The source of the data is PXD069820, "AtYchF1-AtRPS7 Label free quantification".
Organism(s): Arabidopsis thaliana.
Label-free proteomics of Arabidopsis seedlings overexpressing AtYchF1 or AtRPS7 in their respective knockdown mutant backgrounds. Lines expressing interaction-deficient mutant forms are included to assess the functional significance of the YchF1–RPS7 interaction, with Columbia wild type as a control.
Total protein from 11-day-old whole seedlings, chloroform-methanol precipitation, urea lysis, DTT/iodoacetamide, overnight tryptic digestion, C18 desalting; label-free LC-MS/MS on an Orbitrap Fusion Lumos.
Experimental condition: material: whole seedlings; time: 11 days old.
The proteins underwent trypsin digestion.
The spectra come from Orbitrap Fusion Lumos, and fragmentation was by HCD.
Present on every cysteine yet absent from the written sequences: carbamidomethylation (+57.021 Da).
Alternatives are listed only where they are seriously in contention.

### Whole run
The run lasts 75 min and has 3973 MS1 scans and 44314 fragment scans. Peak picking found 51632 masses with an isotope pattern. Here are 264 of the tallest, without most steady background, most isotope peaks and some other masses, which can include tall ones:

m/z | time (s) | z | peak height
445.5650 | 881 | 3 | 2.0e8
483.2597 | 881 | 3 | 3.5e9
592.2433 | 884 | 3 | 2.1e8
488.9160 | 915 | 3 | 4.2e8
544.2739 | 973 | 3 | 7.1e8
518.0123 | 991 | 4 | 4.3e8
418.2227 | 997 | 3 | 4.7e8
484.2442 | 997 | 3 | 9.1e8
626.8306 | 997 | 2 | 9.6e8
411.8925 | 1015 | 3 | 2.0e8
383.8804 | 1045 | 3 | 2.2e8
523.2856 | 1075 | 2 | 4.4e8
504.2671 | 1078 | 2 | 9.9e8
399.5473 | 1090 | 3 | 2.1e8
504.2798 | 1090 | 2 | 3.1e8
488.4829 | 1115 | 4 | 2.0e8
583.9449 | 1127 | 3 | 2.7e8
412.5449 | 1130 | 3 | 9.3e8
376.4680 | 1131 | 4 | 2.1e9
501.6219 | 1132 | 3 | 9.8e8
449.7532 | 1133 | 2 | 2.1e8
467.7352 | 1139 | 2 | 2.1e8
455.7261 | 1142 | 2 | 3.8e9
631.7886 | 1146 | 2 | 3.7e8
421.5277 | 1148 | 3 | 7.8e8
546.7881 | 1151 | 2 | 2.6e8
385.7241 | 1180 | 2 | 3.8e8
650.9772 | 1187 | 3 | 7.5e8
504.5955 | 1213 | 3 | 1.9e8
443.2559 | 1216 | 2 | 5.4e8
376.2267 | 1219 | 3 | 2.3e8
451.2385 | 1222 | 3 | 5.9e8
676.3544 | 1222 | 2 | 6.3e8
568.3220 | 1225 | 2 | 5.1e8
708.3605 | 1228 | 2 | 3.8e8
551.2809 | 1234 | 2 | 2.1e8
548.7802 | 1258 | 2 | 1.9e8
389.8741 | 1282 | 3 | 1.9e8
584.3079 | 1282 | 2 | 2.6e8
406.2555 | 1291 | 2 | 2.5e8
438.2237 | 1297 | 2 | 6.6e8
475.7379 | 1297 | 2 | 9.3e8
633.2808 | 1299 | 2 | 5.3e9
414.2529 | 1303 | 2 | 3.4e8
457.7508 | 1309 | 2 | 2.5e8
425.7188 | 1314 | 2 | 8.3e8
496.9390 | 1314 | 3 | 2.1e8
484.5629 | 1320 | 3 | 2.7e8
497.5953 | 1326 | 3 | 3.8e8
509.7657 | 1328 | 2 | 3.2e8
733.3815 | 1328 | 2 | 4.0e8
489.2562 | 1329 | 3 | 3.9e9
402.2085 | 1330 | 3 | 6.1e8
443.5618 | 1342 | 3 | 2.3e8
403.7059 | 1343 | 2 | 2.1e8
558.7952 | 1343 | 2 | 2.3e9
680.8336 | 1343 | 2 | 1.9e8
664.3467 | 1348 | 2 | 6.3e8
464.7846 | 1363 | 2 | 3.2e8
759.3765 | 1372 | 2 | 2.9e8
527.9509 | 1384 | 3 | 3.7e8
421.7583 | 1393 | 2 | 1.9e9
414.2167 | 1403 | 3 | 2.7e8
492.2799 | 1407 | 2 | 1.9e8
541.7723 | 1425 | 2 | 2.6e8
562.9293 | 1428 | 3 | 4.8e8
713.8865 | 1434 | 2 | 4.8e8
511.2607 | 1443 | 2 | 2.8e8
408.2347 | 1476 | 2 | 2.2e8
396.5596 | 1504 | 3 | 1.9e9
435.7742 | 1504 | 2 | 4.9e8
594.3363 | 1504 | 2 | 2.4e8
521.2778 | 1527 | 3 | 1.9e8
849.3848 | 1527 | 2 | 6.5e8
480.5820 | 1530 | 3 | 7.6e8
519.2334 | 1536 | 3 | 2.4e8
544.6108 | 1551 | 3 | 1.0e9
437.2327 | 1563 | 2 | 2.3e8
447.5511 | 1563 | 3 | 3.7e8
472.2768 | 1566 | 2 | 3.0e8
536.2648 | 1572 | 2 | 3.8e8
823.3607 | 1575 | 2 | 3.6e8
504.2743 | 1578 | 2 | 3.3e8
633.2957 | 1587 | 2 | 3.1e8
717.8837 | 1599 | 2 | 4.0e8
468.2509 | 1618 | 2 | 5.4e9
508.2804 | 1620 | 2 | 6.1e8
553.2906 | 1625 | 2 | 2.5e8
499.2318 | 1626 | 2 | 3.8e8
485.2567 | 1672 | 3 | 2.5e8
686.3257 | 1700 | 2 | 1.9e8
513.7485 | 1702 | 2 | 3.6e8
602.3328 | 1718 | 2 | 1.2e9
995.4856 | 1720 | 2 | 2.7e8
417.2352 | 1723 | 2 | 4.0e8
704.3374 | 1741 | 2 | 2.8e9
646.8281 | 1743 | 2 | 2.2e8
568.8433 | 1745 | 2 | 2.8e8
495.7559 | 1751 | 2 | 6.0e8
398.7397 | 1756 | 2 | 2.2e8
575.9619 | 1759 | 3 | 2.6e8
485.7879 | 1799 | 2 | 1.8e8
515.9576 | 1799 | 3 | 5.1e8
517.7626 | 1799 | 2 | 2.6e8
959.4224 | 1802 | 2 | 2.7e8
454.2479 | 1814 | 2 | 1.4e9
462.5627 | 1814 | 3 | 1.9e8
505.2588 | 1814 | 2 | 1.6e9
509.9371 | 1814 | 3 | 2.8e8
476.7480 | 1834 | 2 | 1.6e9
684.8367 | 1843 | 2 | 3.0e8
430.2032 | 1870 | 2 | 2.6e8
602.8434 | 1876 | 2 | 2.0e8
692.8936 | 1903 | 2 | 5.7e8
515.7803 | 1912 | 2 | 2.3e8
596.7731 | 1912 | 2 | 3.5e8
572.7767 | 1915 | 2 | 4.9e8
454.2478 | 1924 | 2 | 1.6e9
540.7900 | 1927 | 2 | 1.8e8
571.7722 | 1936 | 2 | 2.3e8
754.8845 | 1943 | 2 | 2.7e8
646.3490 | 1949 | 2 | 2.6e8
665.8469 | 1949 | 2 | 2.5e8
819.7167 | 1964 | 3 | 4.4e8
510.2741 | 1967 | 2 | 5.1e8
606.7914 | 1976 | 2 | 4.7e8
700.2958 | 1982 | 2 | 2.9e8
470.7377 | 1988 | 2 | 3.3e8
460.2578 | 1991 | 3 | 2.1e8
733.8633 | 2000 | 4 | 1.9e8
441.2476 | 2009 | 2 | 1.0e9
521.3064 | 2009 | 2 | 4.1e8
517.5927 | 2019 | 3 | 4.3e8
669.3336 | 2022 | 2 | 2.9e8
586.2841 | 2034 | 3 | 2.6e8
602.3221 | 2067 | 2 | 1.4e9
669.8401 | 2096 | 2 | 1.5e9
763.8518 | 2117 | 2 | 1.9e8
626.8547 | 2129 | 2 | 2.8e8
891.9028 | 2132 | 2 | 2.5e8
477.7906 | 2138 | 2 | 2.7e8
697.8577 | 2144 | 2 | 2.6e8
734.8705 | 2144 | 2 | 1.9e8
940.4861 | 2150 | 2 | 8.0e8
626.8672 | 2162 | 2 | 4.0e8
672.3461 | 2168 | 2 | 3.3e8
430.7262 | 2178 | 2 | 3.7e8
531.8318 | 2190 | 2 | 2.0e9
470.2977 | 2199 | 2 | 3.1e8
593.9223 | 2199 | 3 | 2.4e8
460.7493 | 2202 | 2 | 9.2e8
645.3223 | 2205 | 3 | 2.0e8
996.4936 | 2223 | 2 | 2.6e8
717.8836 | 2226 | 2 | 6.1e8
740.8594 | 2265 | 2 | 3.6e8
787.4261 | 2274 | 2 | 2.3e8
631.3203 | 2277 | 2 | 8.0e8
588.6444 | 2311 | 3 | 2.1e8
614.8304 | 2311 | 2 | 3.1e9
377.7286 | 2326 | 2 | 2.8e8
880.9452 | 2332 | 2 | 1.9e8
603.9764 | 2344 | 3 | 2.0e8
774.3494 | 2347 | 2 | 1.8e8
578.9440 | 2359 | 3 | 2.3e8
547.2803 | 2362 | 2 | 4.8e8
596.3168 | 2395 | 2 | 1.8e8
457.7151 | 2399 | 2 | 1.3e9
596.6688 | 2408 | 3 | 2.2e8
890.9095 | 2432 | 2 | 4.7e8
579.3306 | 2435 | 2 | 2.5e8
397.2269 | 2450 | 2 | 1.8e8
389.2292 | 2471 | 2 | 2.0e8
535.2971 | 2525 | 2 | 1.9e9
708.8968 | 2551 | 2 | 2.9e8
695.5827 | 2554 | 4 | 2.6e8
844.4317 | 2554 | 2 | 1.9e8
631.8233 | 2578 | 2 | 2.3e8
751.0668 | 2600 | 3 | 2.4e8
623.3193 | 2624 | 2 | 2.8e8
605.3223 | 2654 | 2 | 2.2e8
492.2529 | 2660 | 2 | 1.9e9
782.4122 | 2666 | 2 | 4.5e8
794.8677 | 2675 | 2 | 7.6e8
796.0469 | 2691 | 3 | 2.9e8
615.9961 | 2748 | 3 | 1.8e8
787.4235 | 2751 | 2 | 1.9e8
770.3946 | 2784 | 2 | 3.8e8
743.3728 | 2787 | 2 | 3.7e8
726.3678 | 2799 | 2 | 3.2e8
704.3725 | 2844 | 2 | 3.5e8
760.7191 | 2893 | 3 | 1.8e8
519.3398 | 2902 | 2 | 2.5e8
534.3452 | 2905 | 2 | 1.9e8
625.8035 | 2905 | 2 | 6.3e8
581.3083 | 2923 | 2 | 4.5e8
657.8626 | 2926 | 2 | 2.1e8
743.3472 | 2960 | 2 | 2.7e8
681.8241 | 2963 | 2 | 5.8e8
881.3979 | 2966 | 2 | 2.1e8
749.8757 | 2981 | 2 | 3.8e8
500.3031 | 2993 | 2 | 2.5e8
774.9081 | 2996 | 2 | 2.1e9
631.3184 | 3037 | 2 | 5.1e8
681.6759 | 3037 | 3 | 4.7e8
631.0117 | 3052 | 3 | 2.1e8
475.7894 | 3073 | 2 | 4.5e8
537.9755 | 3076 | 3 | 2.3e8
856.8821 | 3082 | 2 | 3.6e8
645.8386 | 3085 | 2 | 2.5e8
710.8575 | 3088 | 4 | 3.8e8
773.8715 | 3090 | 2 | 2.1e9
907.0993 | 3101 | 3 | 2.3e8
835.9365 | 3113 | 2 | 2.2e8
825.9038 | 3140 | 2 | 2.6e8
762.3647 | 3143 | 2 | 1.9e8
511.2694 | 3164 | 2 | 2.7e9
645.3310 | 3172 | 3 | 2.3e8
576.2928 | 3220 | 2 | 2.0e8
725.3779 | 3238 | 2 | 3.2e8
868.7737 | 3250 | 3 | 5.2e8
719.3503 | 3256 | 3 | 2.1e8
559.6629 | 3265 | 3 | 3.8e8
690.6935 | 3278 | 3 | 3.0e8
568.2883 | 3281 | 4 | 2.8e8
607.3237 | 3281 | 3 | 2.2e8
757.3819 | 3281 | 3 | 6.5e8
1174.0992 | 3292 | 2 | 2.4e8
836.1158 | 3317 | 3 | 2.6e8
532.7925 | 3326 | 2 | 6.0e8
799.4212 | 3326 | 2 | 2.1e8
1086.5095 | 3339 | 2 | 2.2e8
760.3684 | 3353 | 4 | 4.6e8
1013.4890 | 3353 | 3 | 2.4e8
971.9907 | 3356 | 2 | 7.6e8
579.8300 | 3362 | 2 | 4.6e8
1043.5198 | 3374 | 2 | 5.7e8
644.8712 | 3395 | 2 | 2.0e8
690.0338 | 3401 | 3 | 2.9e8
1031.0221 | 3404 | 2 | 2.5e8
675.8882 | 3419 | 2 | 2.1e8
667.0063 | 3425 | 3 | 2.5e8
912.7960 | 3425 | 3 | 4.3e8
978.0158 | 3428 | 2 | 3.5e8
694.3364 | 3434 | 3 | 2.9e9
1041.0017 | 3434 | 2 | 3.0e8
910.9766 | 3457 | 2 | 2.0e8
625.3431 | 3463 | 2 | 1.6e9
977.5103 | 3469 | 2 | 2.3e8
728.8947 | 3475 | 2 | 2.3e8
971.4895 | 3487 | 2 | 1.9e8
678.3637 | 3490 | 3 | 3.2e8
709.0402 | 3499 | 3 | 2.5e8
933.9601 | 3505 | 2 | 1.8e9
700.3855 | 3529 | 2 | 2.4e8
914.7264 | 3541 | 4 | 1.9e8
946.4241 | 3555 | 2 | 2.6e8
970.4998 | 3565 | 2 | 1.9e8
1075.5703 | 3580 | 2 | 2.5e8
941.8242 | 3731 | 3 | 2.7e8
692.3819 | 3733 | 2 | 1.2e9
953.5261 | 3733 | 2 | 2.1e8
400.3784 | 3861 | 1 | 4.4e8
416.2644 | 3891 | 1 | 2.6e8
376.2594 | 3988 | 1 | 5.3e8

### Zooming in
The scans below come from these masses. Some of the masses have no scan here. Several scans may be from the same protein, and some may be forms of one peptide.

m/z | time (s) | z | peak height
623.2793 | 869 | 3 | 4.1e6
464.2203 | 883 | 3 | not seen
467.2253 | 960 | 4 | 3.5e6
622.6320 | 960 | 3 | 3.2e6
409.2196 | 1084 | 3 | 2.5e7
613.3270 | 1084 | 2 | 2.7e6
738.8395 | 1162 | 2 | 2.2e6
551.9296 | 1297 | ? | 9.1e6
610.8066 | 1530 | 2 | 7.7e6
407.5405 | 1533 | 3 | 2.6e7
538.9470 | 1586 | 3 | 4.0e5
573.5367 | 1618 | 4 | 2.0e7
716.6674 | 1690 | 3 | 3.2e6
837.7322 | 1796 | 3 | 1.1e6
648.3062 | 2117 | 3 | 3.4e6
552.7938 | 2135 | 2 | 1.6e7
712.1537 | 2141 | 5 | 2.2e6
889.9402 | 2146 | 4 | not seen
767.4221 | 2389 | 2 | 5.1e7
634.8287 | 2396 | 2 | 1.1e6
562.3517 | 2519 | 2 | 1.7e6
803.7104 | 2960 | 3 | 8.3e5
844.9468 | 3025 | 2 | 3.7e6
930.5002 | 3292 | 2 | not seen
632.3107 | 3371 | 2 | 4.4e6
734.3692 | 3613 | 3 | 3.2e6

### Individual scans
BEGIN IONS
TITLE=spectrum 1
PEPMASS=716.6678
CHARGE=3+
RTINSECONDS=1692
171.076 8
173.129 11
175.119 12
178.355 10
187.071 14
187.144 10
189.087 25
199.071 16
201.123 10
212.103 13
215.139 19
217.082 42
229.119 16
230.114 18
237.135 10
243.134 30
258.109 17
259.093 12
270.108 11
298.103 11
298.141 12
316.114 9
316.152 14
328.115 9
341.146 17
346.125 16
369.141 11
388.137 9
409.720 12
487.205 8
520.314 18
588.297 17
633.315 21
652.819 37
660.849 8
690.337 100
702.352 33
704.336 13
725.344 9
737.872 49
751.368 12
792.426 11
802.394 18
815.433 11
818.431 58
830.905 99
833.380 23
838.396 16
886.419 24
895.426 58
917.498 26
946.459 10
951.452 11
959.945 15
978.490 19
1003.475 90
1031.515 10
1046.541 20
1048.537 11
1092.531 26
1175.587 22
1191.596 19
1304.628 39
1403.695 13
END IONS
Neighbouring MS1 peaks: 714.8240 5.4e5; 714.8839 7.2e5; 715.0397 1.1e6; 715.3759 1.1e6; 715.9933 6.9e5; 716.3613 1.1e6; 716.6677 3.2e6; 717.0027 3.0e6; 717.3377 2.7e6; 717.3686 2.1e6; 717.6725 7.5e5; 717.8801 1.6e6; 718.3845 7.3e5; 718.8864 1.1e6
Interpretation: AASEEGEAVEEEVKGGGGMVGR (prob. 0.99)
Protein: Low-temperature-induced 78 kDa protein (RD29A, Q06738)
Peak annotations: y(1) (175.119) | internal EG (187.071) | internal SE-CO (189.087) | internal SE-H2O (199.071) | internal VE-CO (201.123) | b(3)-H2O (212.103) | internal SE (217.082) | internal VE (229.119) | b(3) (230.114) | internal GEA (258.109) | internal EE (259.093) | internal EEG-H2O (298.103) | internal EEG (316.114) | internal SEE-H2O (328.115) | b(4)-H2O (341.146) | internal SEE (346.125) | internal EEE (388.137) | y(9)++ (409.720) | internal VEEE (487.205) | y(12)++ (588.297) | y(7) (633.315) | y(13)++ (652.819) | y(8) (690.337) | y(14)++ (702.352) | y(15)++ (737.872) | y(16)++ (802.394) | y(9) (818.431) | y(17)++ (830.905) | y(18)-H2O++ (886.419) | y(18)++ (895.426) | y(10) (917.498) | y(19)++ (959.945) | y(11) (1046.541) | y(12) (1175.587) | y(13) (1304.628) | y(14) (1403.695)
Another precursor seems to contribute: IEVNGENASPLYK (2+), giving b(2) (243.134) | y(4) (520.314) | y(7) (792.426) | y(9) (978.490) | y(10) (1092.531) | y(11) (1191.596)

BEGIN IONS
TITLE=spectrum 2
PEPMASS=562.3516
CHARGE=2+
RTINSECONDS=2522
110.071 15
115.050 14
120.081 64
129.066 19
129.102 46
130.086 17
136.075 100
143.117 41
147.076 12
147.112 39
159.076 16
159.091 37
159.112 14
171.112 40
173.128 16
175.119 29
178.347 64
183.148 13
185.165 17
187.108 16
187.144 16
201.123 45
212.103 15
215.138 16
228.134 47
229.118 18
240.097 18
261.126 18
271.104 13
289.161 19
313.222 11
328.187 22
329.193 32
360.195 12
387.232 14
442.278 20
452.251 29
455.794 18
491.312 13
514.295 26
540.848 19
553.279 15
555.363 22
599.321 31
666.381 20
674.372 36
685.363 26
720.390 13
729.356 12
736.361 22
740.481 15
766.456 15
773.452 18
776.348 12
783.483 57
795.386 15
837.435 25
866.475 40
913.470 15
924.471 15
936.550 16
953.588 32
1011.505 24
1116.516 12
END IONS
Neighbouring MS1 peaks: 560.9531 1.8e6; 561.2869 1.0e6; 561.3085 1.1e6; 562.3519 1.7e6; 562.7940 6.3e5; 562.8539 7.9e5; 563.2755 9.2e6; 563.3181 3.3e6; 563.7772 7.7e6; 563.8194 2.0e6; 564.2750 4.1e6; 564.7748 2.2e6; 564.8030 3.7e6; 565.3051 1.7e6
Interpretation: VAGLGK[Carbamyl]ILGPR (prob. 0.90)
Protein: Large ribosomal subunit protein uL1c (RPL1, Q9LY66)
Peak annotations: a(2) (143.117) | b(2) (171.112) | y(1) (175.119) | b(3) (228.134) | y(3) (329.193) | y(4) (442.278) | y(5) (555.363) | y(7)-NH3 (766.456) | y(7) (783.483) | y(9) (953.588)

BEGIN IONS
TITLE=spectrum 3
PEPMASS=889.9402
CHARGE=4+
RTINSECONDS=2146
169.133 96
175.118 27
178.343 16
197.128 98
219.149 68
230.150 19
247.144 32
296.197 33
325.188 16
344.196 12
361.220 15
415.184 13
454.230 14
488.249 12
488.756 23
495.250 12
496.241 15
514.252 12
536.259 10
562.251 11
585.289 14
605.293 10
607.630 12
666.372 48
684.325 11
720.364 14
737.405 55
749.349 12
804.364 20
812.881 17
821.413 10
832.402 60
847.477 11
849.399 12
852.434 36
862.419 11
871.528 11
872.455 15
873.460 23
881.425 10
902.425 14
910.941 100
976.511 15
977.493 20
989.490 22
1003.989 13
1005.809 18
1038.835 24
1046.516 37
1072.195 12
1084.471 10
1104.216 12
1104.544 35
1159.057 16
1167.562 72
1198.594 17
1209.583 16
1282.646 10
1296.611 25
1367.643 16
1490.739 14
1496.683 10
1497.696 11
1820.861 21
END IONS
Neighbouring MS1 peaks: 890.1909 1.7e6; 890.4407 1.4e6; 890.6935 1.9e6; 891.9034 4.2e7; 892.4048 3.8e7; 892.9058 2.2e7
Interpretation: VFPVVSSDYTKPTESVPVQEASYGHDAPAHSVR (prob. 0.99)
Protein: Low-temperature-induced 78 kDa protein (RD29A, Q06738)
Peak annotations: internal PV-CO (169.133) | y(1) (175.118) | internal PV (197.128) | a(2) (219.149) | internal TK (230.150) | b(2) (247.144) | internal PVV (296.197) | internal PVQ (325.188) | b(3) (344.196) | y(3) (361.220) | internal PTES (415.184) | internal PVQE (454.230) | y(9)++ (495.250) | internal PTESV (514.252) | internal PVVSSD (585.289) | y(11)++ (605.293) | y(17)+++ (607.630) | y(6) (666.372) | y(13)++ (684.325) | y(7) (737.405) | y(15)-NH3++ (804.364) | y(15)++ (812.881) | y(23)+++ (821.413) | y(8) (852.434) | y(16)++ (862.419) | y(17)++ (910.941) | y(9) (989.490) | y(19)++ (1003.989) | y(28)+++ (1005.809) | y(29)+++ (1038.835) | y(10) (1046.516) | y(31)+++ (1104.216) | y(31)+++ 13C (1104.544) | y(22)-NH3++ (1159.057) | y(22)++ (1167.562) | y(11) (1209.583) | y(12) (1296.611) | y(13) (1367.643) | y(14) (1496.683) | y(14) 13C (1497.696) | y(17) (1820.861)

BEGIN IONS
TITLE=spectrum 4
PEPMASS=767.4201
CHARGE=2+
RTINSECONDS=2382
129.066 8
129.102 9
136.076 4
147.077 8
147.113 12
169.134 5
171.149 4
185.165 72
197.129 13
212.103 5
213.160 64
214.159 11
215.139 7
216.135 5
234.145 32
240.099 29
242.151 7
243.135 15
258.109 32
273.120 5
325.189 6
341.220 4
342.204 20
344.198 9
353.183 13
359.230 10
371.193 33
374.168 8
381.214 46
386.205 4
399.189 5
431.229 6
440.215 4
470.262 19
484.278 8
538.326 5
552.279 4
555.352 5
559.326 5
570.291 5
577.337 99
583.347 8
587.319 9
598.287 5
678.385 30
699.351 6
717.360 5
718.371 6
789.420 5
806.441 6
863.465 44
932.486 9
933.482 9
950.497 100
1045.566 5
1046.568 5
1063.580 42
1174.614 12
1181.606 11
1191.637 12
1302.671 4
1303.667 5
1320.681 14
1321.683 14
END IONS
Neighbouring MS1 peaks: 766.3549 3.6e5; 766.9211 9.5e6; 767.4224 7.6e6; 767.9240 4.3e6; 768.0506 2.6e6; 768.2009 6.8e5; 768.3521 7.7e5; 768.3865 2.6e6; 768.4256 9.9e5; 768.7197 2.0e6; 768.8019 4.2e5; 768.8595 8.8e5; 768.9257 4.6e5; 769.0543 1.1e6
Interpretation: none found
Some peaks fit a peptide that may have been co-isolated: VLEQLSGQTPVFSK (2+), giving y(1) (147.113) | b(2) (213.160) | y(2) (234.145) | b(3) (342.204) | y(3) (381.214) | b(4) (470.262) | y(5) (577.337) | b(5) (583.347) | y(6) (678.385) | y(7) (806.441) | y(8) (863.465) | y(9) (950.497) | y(10) (1063.580) | y(11) (1191.637) | y(12) (1320.681)

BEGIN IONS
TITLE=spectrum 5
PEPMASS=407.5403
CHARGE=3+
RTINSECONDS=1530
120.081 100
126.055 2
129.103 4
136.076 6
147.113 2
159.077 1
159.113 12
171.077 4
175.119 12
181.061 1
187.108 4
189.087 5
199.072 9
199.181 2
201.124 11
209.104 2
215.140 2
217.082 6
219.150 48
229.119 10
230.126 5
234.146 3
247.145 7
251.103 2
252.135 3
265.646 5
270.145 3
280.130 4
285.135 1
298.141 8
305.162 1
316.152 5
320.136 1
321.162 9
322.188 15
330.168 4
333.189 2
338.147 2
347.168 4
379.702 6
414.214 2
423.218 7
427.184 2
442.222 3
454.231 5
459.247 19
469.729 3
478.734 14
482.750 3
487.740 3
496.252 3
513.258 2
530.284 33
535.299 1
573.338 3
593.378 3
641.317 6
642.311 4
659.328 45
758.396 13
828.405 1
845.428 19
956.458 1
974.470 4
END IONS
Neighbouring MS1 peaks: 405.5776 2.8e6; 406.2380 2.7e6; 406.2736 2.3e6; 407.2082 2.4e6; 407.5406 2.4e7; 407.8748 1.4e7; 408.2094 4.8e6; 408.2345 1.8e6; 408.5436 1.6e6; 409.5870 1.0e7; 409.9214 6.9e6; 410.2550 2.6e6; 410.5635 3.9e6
Interpretation: FVESVEAHFR (prob. 0.99)
Protein: Large ribosomal subunit protein uL1c (RPL1, Q9LY66)
Peak annotations: imm F (120.081) | internal SV-CO (159.113) | y(1) (175.119) | internal SV (187.108) | internal ES-CO (189.087) | internal ES-H2O (199.072) | internal VE-CO (201.124) | internal AH (209.104) | internal ES (217.082) | a(2) (219.150) | internal VE (229.119) | y(3)++ (230.126) | b(2) (247.145) | y(4)++ (265.646) | internal HF (285.135) | internal VES-H2O (298.141) | y(2)-NH3 (305.162) | internal VES (316.152) | internal EAH-H2O (320.136) | y(5)-H2O++ (321.162) | y(2) (322.188) | y(5)++ (330.168) | internal EAH (338.147) | y(6)++ (379.702) | y(7)-H2O++ (414.214) | y(7)++ (423.218) | y(3)-NH3 (442.222) | y(3) (459.247) | y(8)-H2O++ (478.734) | y(8)++ (487.740) | y(4)-NH3 (513.258) | y(4) (530.284) | y(5)-H2O (641.317) | y(5) (659.328) | y(6) (758.396) | y(7)-NH3 (828.405) | y(7) (845.428) | y(8)-H2O (956.458) | y(8) (974.470)

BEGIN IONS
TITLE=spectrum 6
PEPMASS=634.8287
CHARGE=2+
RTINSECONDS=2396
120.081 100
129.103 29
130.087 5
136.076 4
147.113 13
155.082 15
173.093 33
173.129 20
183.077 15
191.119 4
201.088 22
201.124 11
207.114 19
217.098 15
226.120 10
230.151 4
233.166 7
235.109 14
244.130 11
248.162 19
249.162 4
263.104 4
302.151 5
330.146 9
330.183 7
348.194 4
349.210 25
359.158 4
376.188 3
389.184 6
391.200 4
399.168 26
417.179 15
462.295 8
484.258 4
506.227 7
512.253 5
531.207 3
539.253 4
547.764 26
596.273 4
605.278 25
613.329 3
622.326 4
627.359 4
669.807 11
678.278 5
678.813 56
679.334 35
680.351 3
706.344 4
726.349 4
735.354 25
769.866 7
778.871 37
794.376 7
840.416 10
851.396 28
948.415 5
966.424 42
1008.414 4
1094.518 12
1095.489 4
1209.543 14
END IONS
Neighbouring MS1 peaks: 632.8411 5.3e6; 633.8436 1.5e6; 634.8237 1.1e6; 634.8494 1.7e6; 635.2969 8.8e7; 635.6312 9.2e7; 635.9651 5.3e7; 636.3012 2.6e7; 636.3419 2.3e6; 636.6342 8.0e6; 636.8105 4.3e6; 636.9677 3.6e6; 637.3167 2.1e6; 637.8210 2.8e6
Interpretation: unidentified

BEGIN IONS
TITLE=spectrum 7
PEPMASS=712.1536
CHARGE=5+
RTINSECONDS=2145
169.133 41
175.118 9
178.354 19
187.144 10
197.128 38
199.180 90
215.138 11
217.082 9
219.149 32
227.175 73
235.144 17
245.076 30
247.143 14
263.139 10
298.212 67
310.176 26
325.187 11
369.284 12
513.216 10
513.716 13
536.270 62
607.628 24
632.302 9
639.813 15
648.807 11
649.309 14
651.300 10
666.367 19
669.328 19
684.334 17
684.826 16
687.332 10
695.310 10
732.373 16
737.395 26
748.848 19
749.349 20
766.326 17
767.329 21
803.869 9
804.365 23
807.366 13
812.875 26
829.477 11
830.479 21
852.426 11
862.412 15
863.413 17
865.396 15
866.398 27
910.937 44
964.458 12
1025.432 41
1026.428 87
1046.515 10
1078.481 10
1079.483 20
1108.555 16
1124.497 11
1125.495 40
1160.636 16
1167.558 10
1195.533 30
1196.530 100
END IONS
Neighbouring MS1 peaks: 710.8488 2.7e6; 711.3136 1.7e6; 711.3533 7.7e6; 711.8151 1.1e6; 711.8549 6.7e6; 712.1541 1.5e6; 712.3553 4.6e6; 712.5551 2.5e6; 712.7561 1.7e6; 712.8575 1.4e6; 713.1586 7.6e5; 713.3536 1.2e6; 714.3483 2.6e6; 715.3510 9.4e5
The same neutral mass as scan 3, in a different charge state and at about the same time. Shared peaks include that scan's y(8), y(10), y(13)++, y(15)++, y(16)++, y(17)++, y(17)+++ and y(22)++.
Interpretation: VFPVVSSDYTKPTESVPVQEASYGHDAPAHSVR (prob. 0.90)
Protein: Low-temperature-induced 78 kDa protein (RD29A, Q06738)
Peak annotations: y(1) (175.118) | a(2) (219.149) | b(2) (247.143) | internal PVQ (325.187) | y(17)+++ (607.628) | y(12)++ (648.807) | y(12)++ 13C (649.309) | y(6) (666.367) | y(13)++ (684.334) | y(7) (737.395) | y(14)++ (748.848) | y(14)++ 13C (749.349) | y(15)-H2O++ (803.869) | y(15)-NH3++ (804.365) | y(15)++ (812.875) | y(8) (852.426) | y(16)++ (862.412) | y(17)++ (910.937) | b(27)+++ (964.458) | y(10) (1046.515) | y(22)++ (1167.558)
Another precursor seems to contribute: IIAVCVDDPEYK (2+), giving b(2) (227.175) | b(3) (298.212) | y(2) (310.176) | y(4) (536.270) | y(5) (651.300) | y(6) (766.326) | y(7) (865.396) | y(9) (1124.497) | y(10) (1195.533)

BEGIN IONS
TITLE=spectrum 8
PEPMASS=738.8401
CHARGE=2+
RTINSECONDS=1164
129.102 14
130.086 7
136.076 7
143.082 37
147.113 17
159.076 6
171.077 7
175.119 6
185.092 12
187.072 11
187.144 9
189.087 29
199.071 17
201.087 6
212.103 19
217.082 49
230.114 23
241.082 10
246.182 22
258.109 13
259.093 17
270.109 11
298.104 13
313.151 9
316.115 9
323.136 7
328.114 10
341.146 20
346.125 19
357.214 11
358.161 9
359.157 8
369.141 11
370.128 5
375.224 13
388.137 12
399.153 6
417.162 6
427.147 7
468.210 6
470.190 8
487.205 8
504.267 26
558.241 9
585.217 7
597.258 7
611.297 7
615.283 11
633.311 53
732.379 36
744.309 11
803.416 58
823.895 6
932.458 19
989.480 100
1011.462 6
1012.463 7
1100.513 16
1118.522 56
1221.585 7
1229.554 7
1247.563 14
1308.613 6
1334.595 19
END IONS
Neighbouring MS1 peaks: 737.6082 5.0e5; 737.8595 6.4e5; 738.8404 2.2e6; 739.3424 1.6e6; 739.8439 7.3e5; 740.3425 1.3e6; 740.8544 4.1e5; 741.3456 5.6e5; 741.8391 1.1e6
Against scan 1, this peptide measures about 671.32 Da lighter. Recurring here: scan 1's b(3). Shifted by that mass: scan 1's y(9) to 147.113 (y(1) here), y(10) to 246.182 (y(2) here), y(11) to 375.224 (y(3) here), y(12) to 504.267 (y(4) here), y(13) to 633.311 (y(5) here).
Interpretation: AASEEGEAVEEEVK (prob. 0.99)
Protein: Low-temperature-induced 78 kDa protein (RD29A, Q06738)
Peak annotations: y(1)-H2O (129.102) | y(1)-NH3 (130.086) | b(2) (143.082) | y(1) (147.113) | internal AS (159.076) | internal EG (187.072) | internal SE-CO (189.087) | internal SE-H2O (199.071) | internal EA (201.087) | b(3)-H2O (212.103) | internal SE (217.082) | b(3) (230.114) | internal EE-H2O (241.082) | y(2) (246.182) | internal GEA (258.109) | internal EE (259.093) | internal EEG-H2O (298.104) | internal EEG (316.115) | internal SEE-H2O (328.114) | b(4)-H2O (341.146) | internal SEE (346.125) | y(3)-H2O (357.214) | internal VEE (358.161) | b(4) (359.157) | internal EEE-H2O (370.128) | y(3) (375.224) | internal EEE (388.137) | internal ASEE (417.162) | b(5)-H2O (470.190) | internal VEEE (487.205) | y(4) (504.267) | y(11)-H2O++ (615.283) | y(5) (633.311) | y(6) (732.379) | y(7) (803.416) | y(8) (932.458) | y(9) (989.480) | y(10)-H2O (1100.513) | y(10) (1118.522) | y(11)-H2O (1229.554) | y(11) (1247.563) | y(12) (1334.595)

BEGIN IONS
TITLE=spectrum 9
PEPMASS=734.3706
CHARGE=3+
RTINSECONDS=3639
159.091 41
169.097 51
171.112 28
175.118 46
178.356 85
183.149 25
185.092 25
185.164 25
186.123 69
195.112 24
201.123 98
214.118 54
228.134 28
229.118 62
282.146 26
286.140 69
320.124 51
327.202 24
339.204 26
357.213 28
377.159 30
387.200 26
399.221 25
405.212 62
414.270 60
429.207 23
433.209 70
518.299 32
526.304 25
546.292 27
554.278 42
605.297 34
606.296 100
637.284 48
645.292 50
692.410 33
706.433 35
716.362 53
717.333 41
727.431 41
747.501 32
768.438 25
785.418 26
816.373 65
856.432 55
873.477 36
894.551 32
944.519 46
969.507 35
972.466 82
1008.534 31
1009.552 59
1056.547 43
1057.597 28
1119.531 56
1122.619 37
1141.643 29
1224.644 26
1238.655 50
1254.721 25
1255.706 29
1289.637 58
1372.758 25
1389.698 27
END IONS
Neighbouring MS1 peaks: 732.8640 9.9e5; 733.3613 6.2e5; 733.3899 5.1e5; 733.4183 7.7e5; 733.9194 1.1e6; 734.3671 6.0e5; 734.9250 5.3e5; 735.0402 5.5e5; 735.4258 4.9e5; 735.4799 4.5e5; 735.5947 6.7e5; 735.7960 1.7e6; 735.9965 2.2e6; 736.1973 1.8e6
Interpretation: IDGVEGEIVGLFGVFDGHGGAR (prob. 0.90)
Protein: Probable protein phosphatase 2C 59 (WIN2, Q8RXV3)
Peak annotations: y(1) (175.118) | a(2) (201.123) | b(2) (229.118) | b(3) (286.140) | internal FDG (320.124) | internal GEIV (399.221) | y(6) (554.278) | y(8) (816.373) | y(10) (972.466) | y(11) (1119.531) | y(13) (1289.637)

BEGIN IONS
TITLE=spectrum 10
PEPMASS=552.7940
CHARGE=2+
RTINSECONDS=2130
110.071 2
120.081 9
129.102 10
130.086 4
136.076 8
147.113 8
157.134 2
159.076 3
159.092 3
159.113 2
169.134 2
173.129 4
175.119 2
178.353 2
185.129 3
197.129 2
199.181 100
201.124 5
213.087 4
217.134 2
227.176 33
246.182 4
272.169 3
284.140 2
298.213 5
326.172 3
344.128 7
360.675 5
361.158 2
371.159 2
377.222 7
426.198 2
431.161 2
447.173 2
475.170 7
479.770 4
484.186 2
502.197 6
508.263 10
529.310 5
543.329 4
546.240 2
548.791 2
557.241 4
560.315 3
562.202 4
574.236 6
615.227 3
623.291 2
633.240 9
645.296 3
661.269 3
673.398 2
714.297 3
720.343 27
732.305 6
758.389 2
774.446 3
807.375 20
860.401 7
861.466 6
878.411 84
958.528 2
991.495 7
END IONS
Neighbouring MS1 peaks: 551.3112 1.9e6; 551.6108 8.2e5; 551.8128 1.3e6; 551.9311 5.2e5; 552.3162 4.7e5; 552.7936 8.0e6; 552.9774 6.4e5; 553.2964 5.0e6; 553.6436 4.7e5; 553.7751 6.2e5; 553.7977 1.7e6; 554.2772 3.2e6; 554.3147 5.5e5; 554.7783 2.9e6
Interpretation: LIASPDMMVK (prob. 0.99)
Protein: Large ribosomal subunit protein uL1c (RPL1, Q9LY66)
Peak annotations: y(1)-H2O (129.102) | y(1)-NH3 (130.086) | y(1) (147.113) | internal IA-CO (157.134) | internal AS (159.076) | internal IA (185.129) | a(2) (199.181) | internal PD (213.087) | b(2) (227.176) | y(2) (246.182) | b(3) (298.213) | internal PDM (344.128) | y(6)++ (360.675) | internal ASPD (371.159) | y(3) (377.222) | internal SPDM (431.161) | internal PDMM (475.170) | y(4) (508.263) | internal PDMMV (574.236) | y(5) (623.291) | y(6) (720.343) | y(7) (807.375) | y(8)-H2O (860.401) | y(8) (878.411) | y(9) (991.495)
Another precursor seems to contribute: FPSTLANLSR (2+), giving y(1) (175.119) | y(5) (560.315) | y(6) (673.398) | y(7) (774.446) | y(9) (958.528)

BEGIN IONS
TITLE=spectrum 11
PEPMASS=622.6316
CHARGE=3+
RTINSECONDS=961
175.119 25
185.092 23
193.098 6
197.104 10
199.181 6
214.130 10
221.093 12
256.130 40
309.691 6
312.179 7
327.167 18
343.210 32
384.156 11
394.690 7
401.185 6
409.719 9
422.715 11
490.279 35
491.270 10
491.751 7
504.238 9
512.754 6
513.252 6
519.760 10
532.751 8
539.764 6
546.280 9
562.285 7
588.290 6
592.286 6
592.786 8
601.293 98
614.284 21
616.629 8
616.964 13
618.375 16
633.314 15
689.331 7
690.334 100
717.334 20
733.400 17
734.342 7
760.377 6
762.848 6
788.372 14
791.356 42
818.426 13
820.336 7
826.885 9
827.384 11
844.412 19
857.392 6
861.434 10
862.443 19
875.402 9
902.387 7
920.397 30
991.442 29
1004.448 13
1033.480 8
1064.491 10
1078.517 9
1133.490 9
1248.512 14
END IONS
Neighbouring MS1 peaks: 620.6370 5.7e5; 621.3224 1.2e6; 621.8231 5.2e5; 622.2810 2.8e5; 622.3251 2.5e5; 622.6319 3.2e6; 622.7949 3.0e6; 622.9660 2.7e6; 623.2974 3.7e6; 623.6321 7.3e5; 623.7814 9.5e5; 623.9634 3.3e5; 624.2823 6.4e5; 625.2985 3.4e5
Interpretation: GRPGYGEASEEDKFPAR (prob. 0.99)
Protein: Low-temperature-induced 78 kDa protein (RD29A, Q06738)
Peak annotations: y(1) (175.119) | b(2)-NH3 (197.104) | b(2) (214.130) | y(5)++ (309.691) | y(3) (343.210) | b(8)++ (394.690) | y(4) (490.279) | y(9)++ (539.764) | b(6) (588.290) | precursor-H2O+++ (616.629) | precursor-H2O+++ 13C (616.964) | y(5) (618.375) | b(7) (717.334) | y(6) (733.400) | a(8) (760.377) | b(8) (788.372) | y(15)++ (826.885) | y(15)++ 13C (827.384) | b(9)-H2O (857.392) | y(7) (862.443) | b(9) (875.402) | b(10) (1004.448) | y(9) (1078.517) | b(11) (1133.490) | b(12) (1248.512)

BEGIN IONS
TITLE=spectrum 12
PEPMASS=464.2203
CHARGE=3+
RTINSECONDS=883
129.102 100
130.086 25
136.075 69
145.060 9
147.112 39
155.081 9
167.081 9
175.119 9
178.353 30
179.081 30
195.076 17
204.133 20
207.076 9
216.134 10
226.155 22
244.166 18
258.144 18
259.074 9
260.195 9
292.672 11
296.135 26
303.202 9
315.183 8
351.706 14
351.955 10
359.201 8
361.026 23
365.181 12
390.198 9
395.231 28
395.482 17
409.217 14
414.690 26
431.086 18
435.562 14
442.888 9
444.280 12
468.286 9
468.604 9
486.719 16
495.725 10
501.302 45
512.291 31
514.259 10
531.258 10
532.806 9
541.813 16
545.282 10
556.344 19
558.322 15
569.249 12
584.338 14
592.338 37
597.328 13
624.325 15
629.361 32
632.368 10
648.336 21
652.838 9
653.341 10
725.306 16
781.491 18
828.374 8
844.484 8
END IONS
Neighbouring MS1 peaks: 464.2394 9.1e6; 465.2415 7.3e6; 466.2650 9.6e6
Interpretation: SAHICSSM[Oxidation]GPSIK (prob. 0.99)
Protein: Large ribosomal subunit protein uL1c (RPL1, Q9LY66)
Peak annotations: y(1)-H2O (129.102) | y(1)-NH3 (130.086) | y(1) (147.112) | y(2) (260.195) | b(3) (296.135) | b(4) (409.217) | precursor-CH4SO+++ (442.888) | y(4) (444.280) | y(5) (501.302) | b(5) (569.249) | y(6)-CH4SO (584.338) | y(6) (648.336) | b(7)-H2O (725.306)

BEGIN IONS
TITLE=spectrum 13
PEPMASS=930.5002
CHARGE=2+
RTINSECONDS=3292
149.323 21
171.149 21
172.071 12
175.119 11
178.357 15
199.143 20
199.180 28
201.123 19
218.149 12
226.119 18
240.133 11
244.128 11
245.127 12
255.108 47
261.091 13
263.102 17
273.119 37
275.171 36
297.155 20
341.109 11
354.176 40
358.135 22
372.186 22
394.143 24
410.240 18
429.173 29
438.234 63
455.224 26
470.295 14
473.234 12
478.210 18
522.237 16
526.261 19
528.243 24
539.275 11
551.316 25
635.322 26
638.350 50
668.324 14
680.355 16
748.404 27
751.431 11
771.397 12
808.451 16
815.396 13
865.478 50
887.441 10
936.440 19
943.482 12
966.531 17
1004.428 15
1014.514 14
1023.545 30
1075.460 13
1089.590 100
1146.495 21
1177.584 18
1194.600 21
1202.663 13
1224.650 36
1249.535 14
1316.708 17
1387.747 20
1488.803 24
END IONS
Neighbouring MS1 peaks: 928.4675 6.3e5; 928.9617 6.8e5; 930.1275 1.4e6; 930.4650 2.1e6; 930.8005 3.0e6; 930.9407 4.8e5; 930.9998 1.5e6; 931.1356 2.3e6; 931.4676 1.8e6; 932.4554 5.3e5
Interpretation: [Carbamyl]-AGTVTANIPQAIEEFKK (prob. 0.85)
Protein: Large ribosomal subunit protein uL1c (RPL1, Q9LY66)
Peak annotations: b(2) (172.071) | a(3) (245.127) | b(3)-H2O (255.108) | b(3) (273.119) | internal PQA (297.155) | b(4)-H2O (354.176) | b(4) (372.186) | internal IPQA (410.240) | b(5)-H2O (455.224) | b(5) (473.234) | b(6)-H2O (526.261) | y(4) (551.316) | internal PQAIEE (668.324) | y(5) (680.355) | b(8) (771.397) | y(9) (1089.590) | y(10) (1202.663) | y(11) (1316.708) | y(12) (1387.747) | y(13) (1488.803)

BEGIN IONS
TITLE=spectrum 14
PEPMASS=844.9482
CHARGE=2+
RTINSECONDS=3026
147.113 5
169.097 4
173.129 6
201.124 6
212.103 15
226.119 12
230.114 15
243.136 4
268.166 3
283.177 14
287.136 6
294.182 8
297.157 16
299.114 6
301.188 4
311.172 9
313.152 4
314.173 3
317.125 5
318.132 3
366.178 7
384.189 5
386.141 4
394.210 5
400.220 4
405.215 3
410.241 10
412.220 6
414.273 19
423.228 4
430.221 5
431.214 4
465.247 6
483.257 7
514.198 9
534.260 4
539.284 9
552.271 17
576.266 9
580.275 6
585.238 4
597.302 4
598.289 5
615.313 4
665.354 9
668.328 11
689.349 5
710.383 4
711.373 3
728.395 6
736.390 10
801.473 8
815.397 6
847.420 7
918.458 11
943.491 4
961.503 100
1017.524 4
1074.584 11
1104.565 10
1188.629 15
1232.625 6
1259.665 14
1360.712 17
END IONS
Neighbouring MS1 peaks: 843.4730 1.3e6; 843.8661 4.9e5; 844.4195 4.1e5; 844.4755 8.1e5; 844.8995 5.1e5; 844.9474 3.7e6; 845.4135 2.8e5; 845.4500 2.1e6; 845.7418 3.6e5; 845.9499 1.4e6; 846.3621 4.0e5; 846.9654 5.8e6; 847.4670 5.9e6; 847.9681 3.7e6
Interpretation: AGTVTANIPQAIEEFK (prob. 0.99)
Protein: Large ribosomal subunit protein uL1c (RPL1, Q9LY66)
Peak annotations: y(1) (147.113) | internal TV-CO (173.129) | internal TV (201.124) | b(3)-H2O (212.103) | internal PQ (226.119) | b(3) (230.114) | internal IE (243.136) | internal TAN (287.136) | y(2) (294.182) | internal PQA (297.157) | b(4)-H2O (311.172) | internal AIE (314.173) | internal TANI (400.220) | y(3)-H2O (405.215) | internal IPQA (410.241) | b(5)-H2O (412.220) | y(3) (423.228) | b(6)-H2O (483.257) | y(4)-H2O (534.260) | internal PQAIE (539.284) | y(4) (552.271) | b(7)-H2O (597.302) | b(7)-NH3 (598.289) | b(7) (615.313) | y(5) (665.354) | internal PQAIEE (668.328) | b(8)-H2O (710.383) | b(8)-NH3 (711.373) | b(8) (728.395) | y(6) (736.390) | y(7)-NH3 (847.420) | y(8)-H2O (943.491) | y(8) (961.503) | y(9) (1074.584) | y(10) (1188.629) | y(11) (1259.665) | y(12) (1360.712)

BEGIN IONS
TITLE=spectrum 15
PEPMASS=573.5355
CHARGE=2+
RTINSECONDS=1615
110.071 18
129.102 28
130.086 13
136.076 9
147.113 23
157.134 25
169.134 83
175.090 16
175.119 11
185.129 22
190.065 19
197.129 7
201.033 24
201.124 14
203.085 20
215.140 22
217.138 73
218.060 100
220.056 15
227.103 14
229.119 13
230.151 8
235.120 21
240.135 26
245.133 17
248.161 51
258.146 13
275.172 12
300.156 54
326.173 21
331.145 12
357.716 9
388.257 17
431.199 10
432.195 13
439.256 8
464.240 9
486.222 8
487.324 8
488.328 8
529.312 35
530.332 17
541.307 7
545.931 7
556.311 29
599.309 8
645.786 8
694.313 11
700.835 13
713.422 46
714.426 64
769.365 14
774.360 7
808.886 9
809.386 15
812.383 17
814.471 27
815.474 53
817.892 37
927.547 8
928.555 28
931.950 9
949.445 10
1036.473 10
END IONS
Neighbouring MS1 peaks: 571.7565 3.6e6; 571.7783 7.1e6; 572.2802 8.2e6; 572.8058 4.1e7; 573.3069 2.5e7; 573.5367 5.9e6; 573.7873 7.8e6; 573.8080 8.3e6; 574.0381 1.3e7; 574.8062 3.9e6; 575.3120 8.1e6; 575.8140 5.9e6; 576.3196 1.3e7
Interpretation: none found

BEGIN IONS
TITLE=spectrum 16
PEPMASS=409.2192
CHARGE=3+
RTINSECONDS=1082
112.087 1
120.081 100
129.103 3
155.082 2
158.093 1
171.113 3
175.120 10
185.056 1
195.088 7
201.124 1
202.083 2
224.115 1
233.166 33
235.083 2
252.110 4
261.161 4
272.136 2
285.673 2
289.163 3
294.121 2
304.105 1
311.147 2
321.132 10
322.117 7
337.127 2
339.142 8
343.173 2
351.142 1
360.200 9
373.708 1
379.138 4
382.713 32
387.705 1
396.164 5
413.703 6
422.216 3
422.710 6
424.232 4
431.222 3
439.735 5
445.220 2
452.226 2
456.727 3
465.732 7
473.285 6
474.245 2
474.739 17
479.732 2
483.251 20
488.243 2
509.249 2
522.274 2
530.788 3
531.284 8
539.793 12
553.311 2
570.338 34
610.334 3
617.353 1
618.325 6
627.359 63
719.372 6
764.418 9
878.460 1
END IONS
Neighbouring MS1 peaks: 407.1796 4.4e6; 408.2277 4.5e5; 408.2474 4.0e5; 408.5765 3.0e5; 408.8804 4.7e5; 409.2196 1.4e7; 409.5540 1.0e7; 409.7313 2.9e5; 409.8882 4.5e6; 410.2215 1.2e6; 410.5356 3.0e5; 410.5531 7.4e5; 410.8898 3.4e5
Interpretation: FLSNHGPLANR (prob. 0.99)
Protein: Large ribosomal subunit protein uL16x (RPL10C, Q93W22)
Peak annotations: imm R-NH3 (112.087) | imm F (120.081) | internal GP (155.082) | y(1)-NH3 (158.093) | y(1) (175.120) | internal HG (195.088) | internal LS (201.124) | internal SN (202.083) | internal NH-CO (224.115) | a(2) (233.166) | internal NH (252.110) | b(2) (261.161) | y(2)-NH3 (272.136) | y(5)++ (285.673) | y(2) (289.163) | internal SNH-H2O (321.132) | internal SNH (339.142) | y(3)-NH3 (343.173) | y(3) (360.200) | y(7)++ (382.713) | internal SNHG (396.164) | y(8)-NH3++ (431.222) | y(8)++ (439.735) | internal LSNH (452.226) | y(4) (473.285) | y(9)-H2O++ (474.245) | y(9)-NH3++ (474.739) | y(9)++ (483.251) | y(10)-H2O++ (530.788) | y(10)-NH3++ (531.284) | y(10)++ (539.793) | y(5)-NH3 (553.311) | y(5) (570.338) | y(6)-NH3 (610.334) | y(6) (627.359) | y(7) (764.418) | y(8) (878.460)

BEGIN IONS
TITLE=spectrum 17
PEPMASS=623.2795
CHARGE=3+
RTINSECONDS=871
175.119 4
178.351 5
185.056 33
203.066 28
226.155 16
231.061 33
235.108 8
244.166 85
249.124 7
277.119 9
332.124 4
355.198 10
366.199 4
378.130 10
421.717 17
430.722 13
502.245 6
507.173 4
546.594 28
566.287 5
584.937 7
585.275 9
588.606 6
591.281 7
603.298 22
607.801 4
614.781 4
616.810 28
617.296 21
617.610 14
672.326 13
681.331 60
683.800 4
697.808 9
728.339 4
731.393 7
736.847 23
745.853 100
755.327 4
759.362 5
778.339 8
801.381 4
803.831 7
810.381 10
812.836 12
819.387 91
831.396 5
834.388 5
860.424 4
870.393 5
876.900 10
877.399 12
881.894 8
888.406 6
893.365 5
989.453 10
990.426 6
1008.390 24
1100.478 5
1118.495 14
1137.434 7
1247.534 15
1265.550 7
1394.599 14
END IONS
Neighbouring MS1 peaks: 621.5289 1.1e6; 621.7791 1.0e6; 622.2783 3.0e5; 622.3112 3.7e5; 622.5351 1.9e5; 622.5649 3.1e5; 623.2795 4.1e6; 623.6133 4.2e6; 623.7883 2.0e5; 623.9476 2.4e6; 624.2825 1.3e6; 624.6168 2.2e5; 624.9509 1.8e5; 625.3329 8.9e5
Interpretation: DDFEETRDEKTEEPK (prob. 0.99)
Protein: Low-temperature-induced 78 kDa protein (RD29A, Q06738)
Peak annotations: a(2) (203.066) | y(2)-H2O (226.155) | b(2) (231.061) | y(2) (244.166) | internal FE-CO (249.124) | internal FE (277.119) | y(3)-H2O (355.198) | y(6)++ (366.199) | b(3) (378.130) | y(7)-H2O++ (421.717) | y(7)++ (430.722) | b(4) (507.173) | y(13)+++ (546.594) | y(9)++ (566.287) | y(14)+++ (584.937) | y(14)+++ 13C (585.275) | y(5) (603.298) | y(10)-H2O++ (607.801) | y(10)++ (616.810) | y(11)-H2O++ (672.326) | y(11)++ (681.331) | y(6) (731.393) | y(12)-H2O++ (736.847) | y(12)++ (745.853) | b(13)-H2O++ (803.831) | y(13)-H2O++ (810.381) | b(13)++ (812.836) | y(13)++ (819.387) | y(14)++ (876.900) | y(14)++ 13C (877.399) | b(7) (893.365) | b(8) (1008.390) | b(9) (1137.434)

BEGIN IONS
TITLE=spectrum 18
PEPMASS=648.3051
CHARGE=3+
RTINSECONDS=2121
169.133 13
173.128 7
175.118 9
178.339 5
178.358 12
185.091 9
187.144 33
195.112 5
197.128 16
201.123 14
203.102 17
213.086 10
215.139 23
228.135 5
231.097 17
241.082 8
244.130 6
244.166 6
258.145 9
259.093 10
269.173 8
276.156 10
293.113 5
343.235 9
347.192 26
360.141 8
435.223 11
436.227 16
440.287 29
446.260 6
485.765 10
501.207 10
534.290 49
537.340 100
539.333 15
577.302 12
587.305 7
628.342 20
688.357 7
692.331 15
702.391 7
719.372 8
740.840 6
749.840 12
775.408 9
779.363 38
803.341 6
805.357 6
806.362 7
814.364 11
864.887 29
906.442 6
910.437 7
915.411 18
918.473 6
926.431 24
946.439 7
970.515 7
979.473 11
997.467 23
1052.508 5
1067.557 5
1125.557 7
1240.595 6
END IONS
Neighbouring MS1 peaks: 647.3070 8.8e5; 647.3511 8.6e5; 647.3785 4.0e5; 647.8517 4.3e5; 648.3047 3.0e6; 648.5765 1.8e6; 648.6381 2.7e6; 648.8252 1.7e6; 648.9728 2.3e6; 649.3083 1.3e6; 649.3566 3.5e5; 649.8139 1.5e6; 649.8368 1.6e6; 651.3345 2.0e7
Interpretation: LTTEEEDKAFSDMVAEK (prob. 0.99)
Protein: Low-temperature-induced 78 kDa protein (RD29A, Q06738)
Peak annotations: a(2) (187.144) | b(2)-H2O (197.128) | b(2) (215.139) | y(2)-H2O (258.145) | y(2) (276.156) | y(3) (347.192) | internal TEE (360.141) | y(4) (446.260) | y(5) (577.302) | y(6) (692.331) | y(13)-H2O++ (740.840) | y(13)++ (749.840) | y(7) (779.363) | y(14)-H2O++ (805.357) | y(14)++ (814.364) | y(15)++ (864.887) | y(16)++ (915.411) | y(8) (926.431) | b(8) (946.439) | y(9) (997.467) | y(10) (1125.557) | y(11) (1240.595)

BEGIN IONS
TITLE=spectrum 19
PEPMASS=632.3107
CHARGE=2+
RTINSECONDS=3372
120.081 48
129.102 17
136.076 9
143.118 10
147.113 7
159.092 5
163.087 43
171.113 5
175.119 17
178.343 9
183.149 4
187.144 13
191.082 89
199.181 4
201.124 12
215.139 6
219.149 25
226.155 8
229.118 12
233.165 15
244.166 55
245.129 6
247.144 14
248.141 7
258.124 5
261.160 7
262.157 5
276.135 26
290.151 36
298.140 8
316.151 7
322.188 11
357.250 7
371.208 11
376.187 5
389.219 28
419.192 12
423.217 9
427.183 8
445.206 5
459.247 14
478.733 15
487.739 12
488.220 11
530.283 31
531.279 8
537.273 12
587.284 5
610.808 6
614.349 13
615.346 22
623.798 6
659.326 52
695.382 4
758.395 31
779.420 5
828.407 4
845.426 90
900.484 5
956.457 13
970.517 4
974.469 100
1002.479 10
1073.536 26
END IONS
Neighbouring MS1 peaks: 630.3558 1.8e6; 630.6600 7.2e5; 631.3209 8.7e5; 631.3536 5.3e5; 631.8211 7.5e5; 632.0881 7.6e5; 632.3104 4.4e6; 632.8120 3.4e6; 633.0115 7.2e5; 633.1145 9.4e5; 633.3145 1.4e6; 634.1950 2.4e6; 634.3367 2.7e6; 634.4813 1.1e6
Against scan 5, this peptide measures about 43.01 Da heavier. The peaks in common include that scan's y(3), y(4), y(5), y(6), y(7), y(7)++, y(8) and y(8)++. Moved by the same mass: that scan's b(2) to 290.151.
Interpretation: [Carbamyl]-FVESVEAHFR (prob. 0.85)
Protein: Large ribosomal subunit protein uL1c (RPL1, Q9LY66)
Peak annotations: imm F (120.081) | a(1) (163.087) | y(1) (175.119) | b(1) (191.082) | internal VE-CO (201.124) | internal VE (229.118) | a(2) (262.157) | b(2) (290.151) | internal VES-H2O (298.140) | internal VES (316.151) | y(2) (322.188) | b(3) (419.192) | y(7)++ (423.217) | y(3) (459.247) | y(8)-H2O++ (478.733) | y(8)++ (487.739) | y(4) (530.283) | y(9)++ (537.273) | b(5)-H2O (587.284) | precursor-NH3++ (623.798) | y(5) (659.326) | y(6) (758.395) | y(7)-NH3 (828.407) | y(7) (845.426) | y(8)-H2O (956.457) | y(8) (974.469) | y(9) (1073.536)

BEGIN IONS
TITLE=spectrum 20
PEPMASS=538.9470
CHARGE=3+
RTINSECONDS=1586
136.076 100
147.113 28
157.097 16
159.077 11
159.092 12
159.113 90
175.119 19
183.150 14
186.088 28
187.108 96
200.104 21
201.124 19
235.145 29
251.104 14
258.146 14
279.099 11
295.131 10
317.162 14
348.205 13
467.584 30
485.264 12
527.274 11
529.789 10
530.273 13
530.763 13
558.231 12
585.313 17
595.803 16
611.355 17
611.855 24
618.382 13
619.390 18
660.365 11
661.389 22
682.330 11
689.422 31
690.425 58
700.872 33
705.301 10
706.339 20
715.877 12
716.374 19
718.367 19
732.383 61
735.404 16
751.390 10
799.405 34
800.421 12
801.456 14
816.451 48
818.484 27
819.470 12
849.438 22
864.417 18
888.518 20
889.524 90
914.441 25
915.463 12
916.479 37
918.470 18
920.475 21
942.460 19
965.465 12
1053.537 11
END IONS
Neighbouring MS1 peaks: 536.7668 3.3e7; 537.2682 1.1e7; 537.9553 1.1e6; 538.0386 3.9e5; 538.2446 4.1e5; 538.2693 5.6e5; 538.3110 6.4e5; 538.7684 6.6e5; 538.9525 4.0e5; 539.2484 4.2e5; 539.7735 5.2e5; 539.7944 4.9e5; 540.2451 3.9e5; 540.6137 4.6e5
Interpretation: DVPIHHPLSELSDR (prob. 0.90)
Protein: Low-temperature-induced 78 kDa protein (RD29A, Q06738)
Peak annotations: y(1) (175.119) | a(2) (187.108) | y(12)+++ (467.584) | y(9)++ (527.274) | y(10)++ (595.803) | y(12)++ (700.872) | y(6) (706.339) | y(8) (916.479) | y(9) (1053.537)
Another precursor seems to contribute: SVAQASLSALK (2+), giving y(1) (147.113) | b(3) (258.146) | y(6) (618.382) | y(7) (689.422) | y(9) (888.518)

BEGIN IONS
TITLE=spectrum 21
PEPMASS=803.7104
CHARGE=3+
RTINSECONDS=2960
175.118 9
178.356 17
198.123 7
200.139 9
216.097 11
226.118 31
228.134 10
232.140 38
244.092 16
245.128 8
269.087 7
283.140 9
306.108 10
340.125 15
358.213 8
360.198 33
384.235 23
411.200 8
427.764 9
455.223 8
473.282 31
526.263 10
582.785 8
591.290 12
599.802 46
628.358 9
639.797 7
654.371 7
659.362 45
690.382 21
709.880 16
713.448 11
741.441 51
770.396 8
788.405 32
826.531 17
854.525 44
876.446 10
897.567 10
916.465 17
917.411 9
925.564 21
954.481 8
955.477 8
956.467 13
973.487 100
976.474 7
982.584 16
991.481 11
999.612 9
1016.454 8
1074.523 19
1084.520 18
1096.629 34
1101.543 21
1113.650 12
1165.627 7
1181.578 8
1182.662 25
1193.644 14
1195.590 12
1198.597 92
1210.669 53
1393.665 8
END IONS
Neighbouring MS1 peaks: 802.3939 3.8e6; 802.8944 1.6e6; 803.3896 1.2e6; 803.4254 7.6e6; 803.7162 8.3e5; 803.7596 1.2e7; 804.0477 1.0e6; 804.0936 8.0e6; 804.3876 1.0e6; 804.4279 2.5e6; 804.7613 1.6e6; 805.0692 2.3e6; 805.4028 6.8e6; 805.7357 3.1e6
Interpretation: NESDIDKDVPTGFDGEPDFLAK (prob. 0.60)
Protein: Low-temperature-induced 78 kDa protein (RD29A, Q06738), if the peptide is right
Peak annotations: y(2)-H2O (200.139) | a(2) (216.097) | b(2) (244.092) | y(6) (690.382) | y(8) (876.446) | y(18)-H2O++ (973.487) | y(9) (991.481) | b(9) (1016.454) | y(13) (1393.665)
Another precursor seems to contribute: NLRPFLIAGNNPQGQEWLQGR (3+), giving y(1) (175.118) | b(2) (228.134) | y(2) (232.140) | y(3) (360.198) | b(3) (384.235) | y(4) (473.282) | b(5) (628.358) | y(5) (659.362) | b(6) (741.441) | y(6) (788.405) | b(7) (854.525) | y(7) (916.465) | b(8) (925.564) | b(9) (982.584) | b(10) (1096.629) | y(9) (1101.543) | y(10) (1198.597) | b(11) (1210.669)

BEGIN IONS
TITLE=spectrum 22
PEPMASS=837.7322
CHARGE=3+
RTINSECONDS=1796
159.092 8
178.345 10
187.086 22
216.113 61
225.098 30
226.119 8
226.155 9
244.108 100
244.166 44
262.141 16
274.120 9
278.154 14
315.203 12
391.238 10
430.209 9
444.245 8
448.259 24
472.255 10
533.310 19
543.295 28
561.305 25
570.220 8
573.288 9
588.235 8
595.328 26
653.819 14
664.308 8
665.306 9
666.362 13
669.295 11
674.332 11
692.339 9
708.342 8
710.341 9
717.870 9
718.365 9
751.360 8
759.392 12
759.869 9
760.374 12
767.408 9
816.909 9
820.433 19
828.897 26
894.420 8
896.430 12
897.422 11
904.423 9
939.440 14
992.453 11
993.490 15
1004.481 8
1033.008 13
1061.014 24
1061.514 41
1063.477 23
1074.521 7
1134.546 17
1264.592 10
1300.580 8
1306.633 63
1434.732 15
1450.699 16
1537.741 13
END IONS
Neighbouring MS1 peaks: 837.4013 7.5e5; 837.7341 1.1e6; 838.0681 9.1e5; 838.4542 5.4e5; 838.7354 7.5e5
Interpretation: GWFGGGATDEVKPESPHSVEEAPK (prob. 0.99)
Protein: Low-temperature-induced 78 kDa protein (RD29A, Q06738)
Peak annotations: imm W (159.092) | a(2) (216.113) | internal HS (225.098) | y(2)-H2O (226.155) | b(2) (244.108) | y(2) (244.166) | y(3) (315.203) | y(4) (444.245) | y(5) (573.288) | y(12)++ (653.819) | y(13)++ (717.870) | y(13)++ 13C (718.365) | y(7) (759.392) | y(14)++ (767.408) | y(9) (993.490) | y(21)++ (1061.014) | y(21)++ 13C (1061.514) | y(22)++ (1134.546) | y(12) (1306.633) | y(13) (1434.732)

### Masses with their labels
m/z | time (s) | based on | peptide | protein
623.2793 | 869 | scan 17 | DDFEETRDEKTEEPK | RD29A
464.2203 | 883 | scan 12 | SAHICSSM[Oxidation]GPSIK | RPL1
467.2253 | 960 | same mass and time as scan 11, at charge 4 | GRPGYGEASEEDKFPAR | RD29A
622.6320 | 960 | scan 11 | GRPGYGEASEEDKFPAR | RD29A
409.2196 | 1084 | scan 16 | FLSNHGPLANR | RPL10C
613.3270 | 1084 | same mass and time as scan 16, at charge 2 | FLSNHGPLANR | RPL10C
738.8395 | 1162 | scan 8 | AASEEGEAVEEEVK | RD29A
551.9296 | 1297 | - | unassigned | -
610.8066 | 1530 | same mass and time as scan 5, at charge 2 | FVESVEAHFR | RPL1
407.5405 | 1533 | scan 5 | FVESVEAHFR | RPL1
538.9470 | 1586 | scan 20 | DVPIHHPLSELSDR | RD29A
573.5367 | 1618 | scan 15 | unassigned | -
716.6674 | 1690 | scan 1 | AASEEGEAVEEEVKGGGGMVGR | RD29A
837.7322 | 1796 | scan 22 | GWFGGGATDEVKPESPHSVEEAPK | RD29A
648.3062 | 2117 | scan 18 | LTTEEEDKAFSDMVAEK | RD29A
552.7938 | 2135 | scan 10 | LIASPDMMVK | RPL1
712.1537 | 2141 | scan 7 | VFPVVSSDYTKPTESVPVQEASYGHDAPAHSVR | RD29A
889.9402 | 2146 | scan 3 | VFPVVSSDYTKPTESVPVQEASYGHDAPAHSVR | RD29A
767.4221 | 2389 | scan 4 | unassigned | -
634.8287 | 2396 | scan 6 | unassigned | -
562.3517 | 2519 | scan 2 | VAGLGK[Carbamyl]ILGPR | RPL1
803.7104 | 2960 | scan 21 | NESDIDKDVPTGFDGEPDFLAK (uncertain) | RD29A, if the peptide is right
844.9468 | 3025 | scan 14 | AGTVTANIPQAIEEFK | RPL1
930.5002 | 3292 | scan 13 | [Carbamyl]-AGTVTANIPQAIEEFKK | RPL1
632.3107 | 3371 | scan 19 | [Carbamyl]-FVESVEAHFR | RPL1
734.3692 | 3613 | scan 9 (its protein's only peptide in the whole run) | IDGVEGEIVGLFGVFDGHGGAR | WIN2 (rests on one peptide)

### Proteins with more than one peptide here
- Scans 1, 3, 7, 8, 11, 17, 18, 20 and 22: 8 peptides of Low-temperature-induced 78 kDa protein (RD29A, Q06738). These scans cover residues 101-133, 145-158, 432-448, 488-502, 583-599, 624-645 and 648-671 of its 710 residues. Scan 21 may belong here too.
- Scans 2, 5, 10, 12, 13, 14 and 19: 6 peptides of Large ribosomal subunit protein uL1c (RPL1, Q9LY66). These scans cover residues 146-155, 222-242, 250-266 and 319-331 of its 346 residues.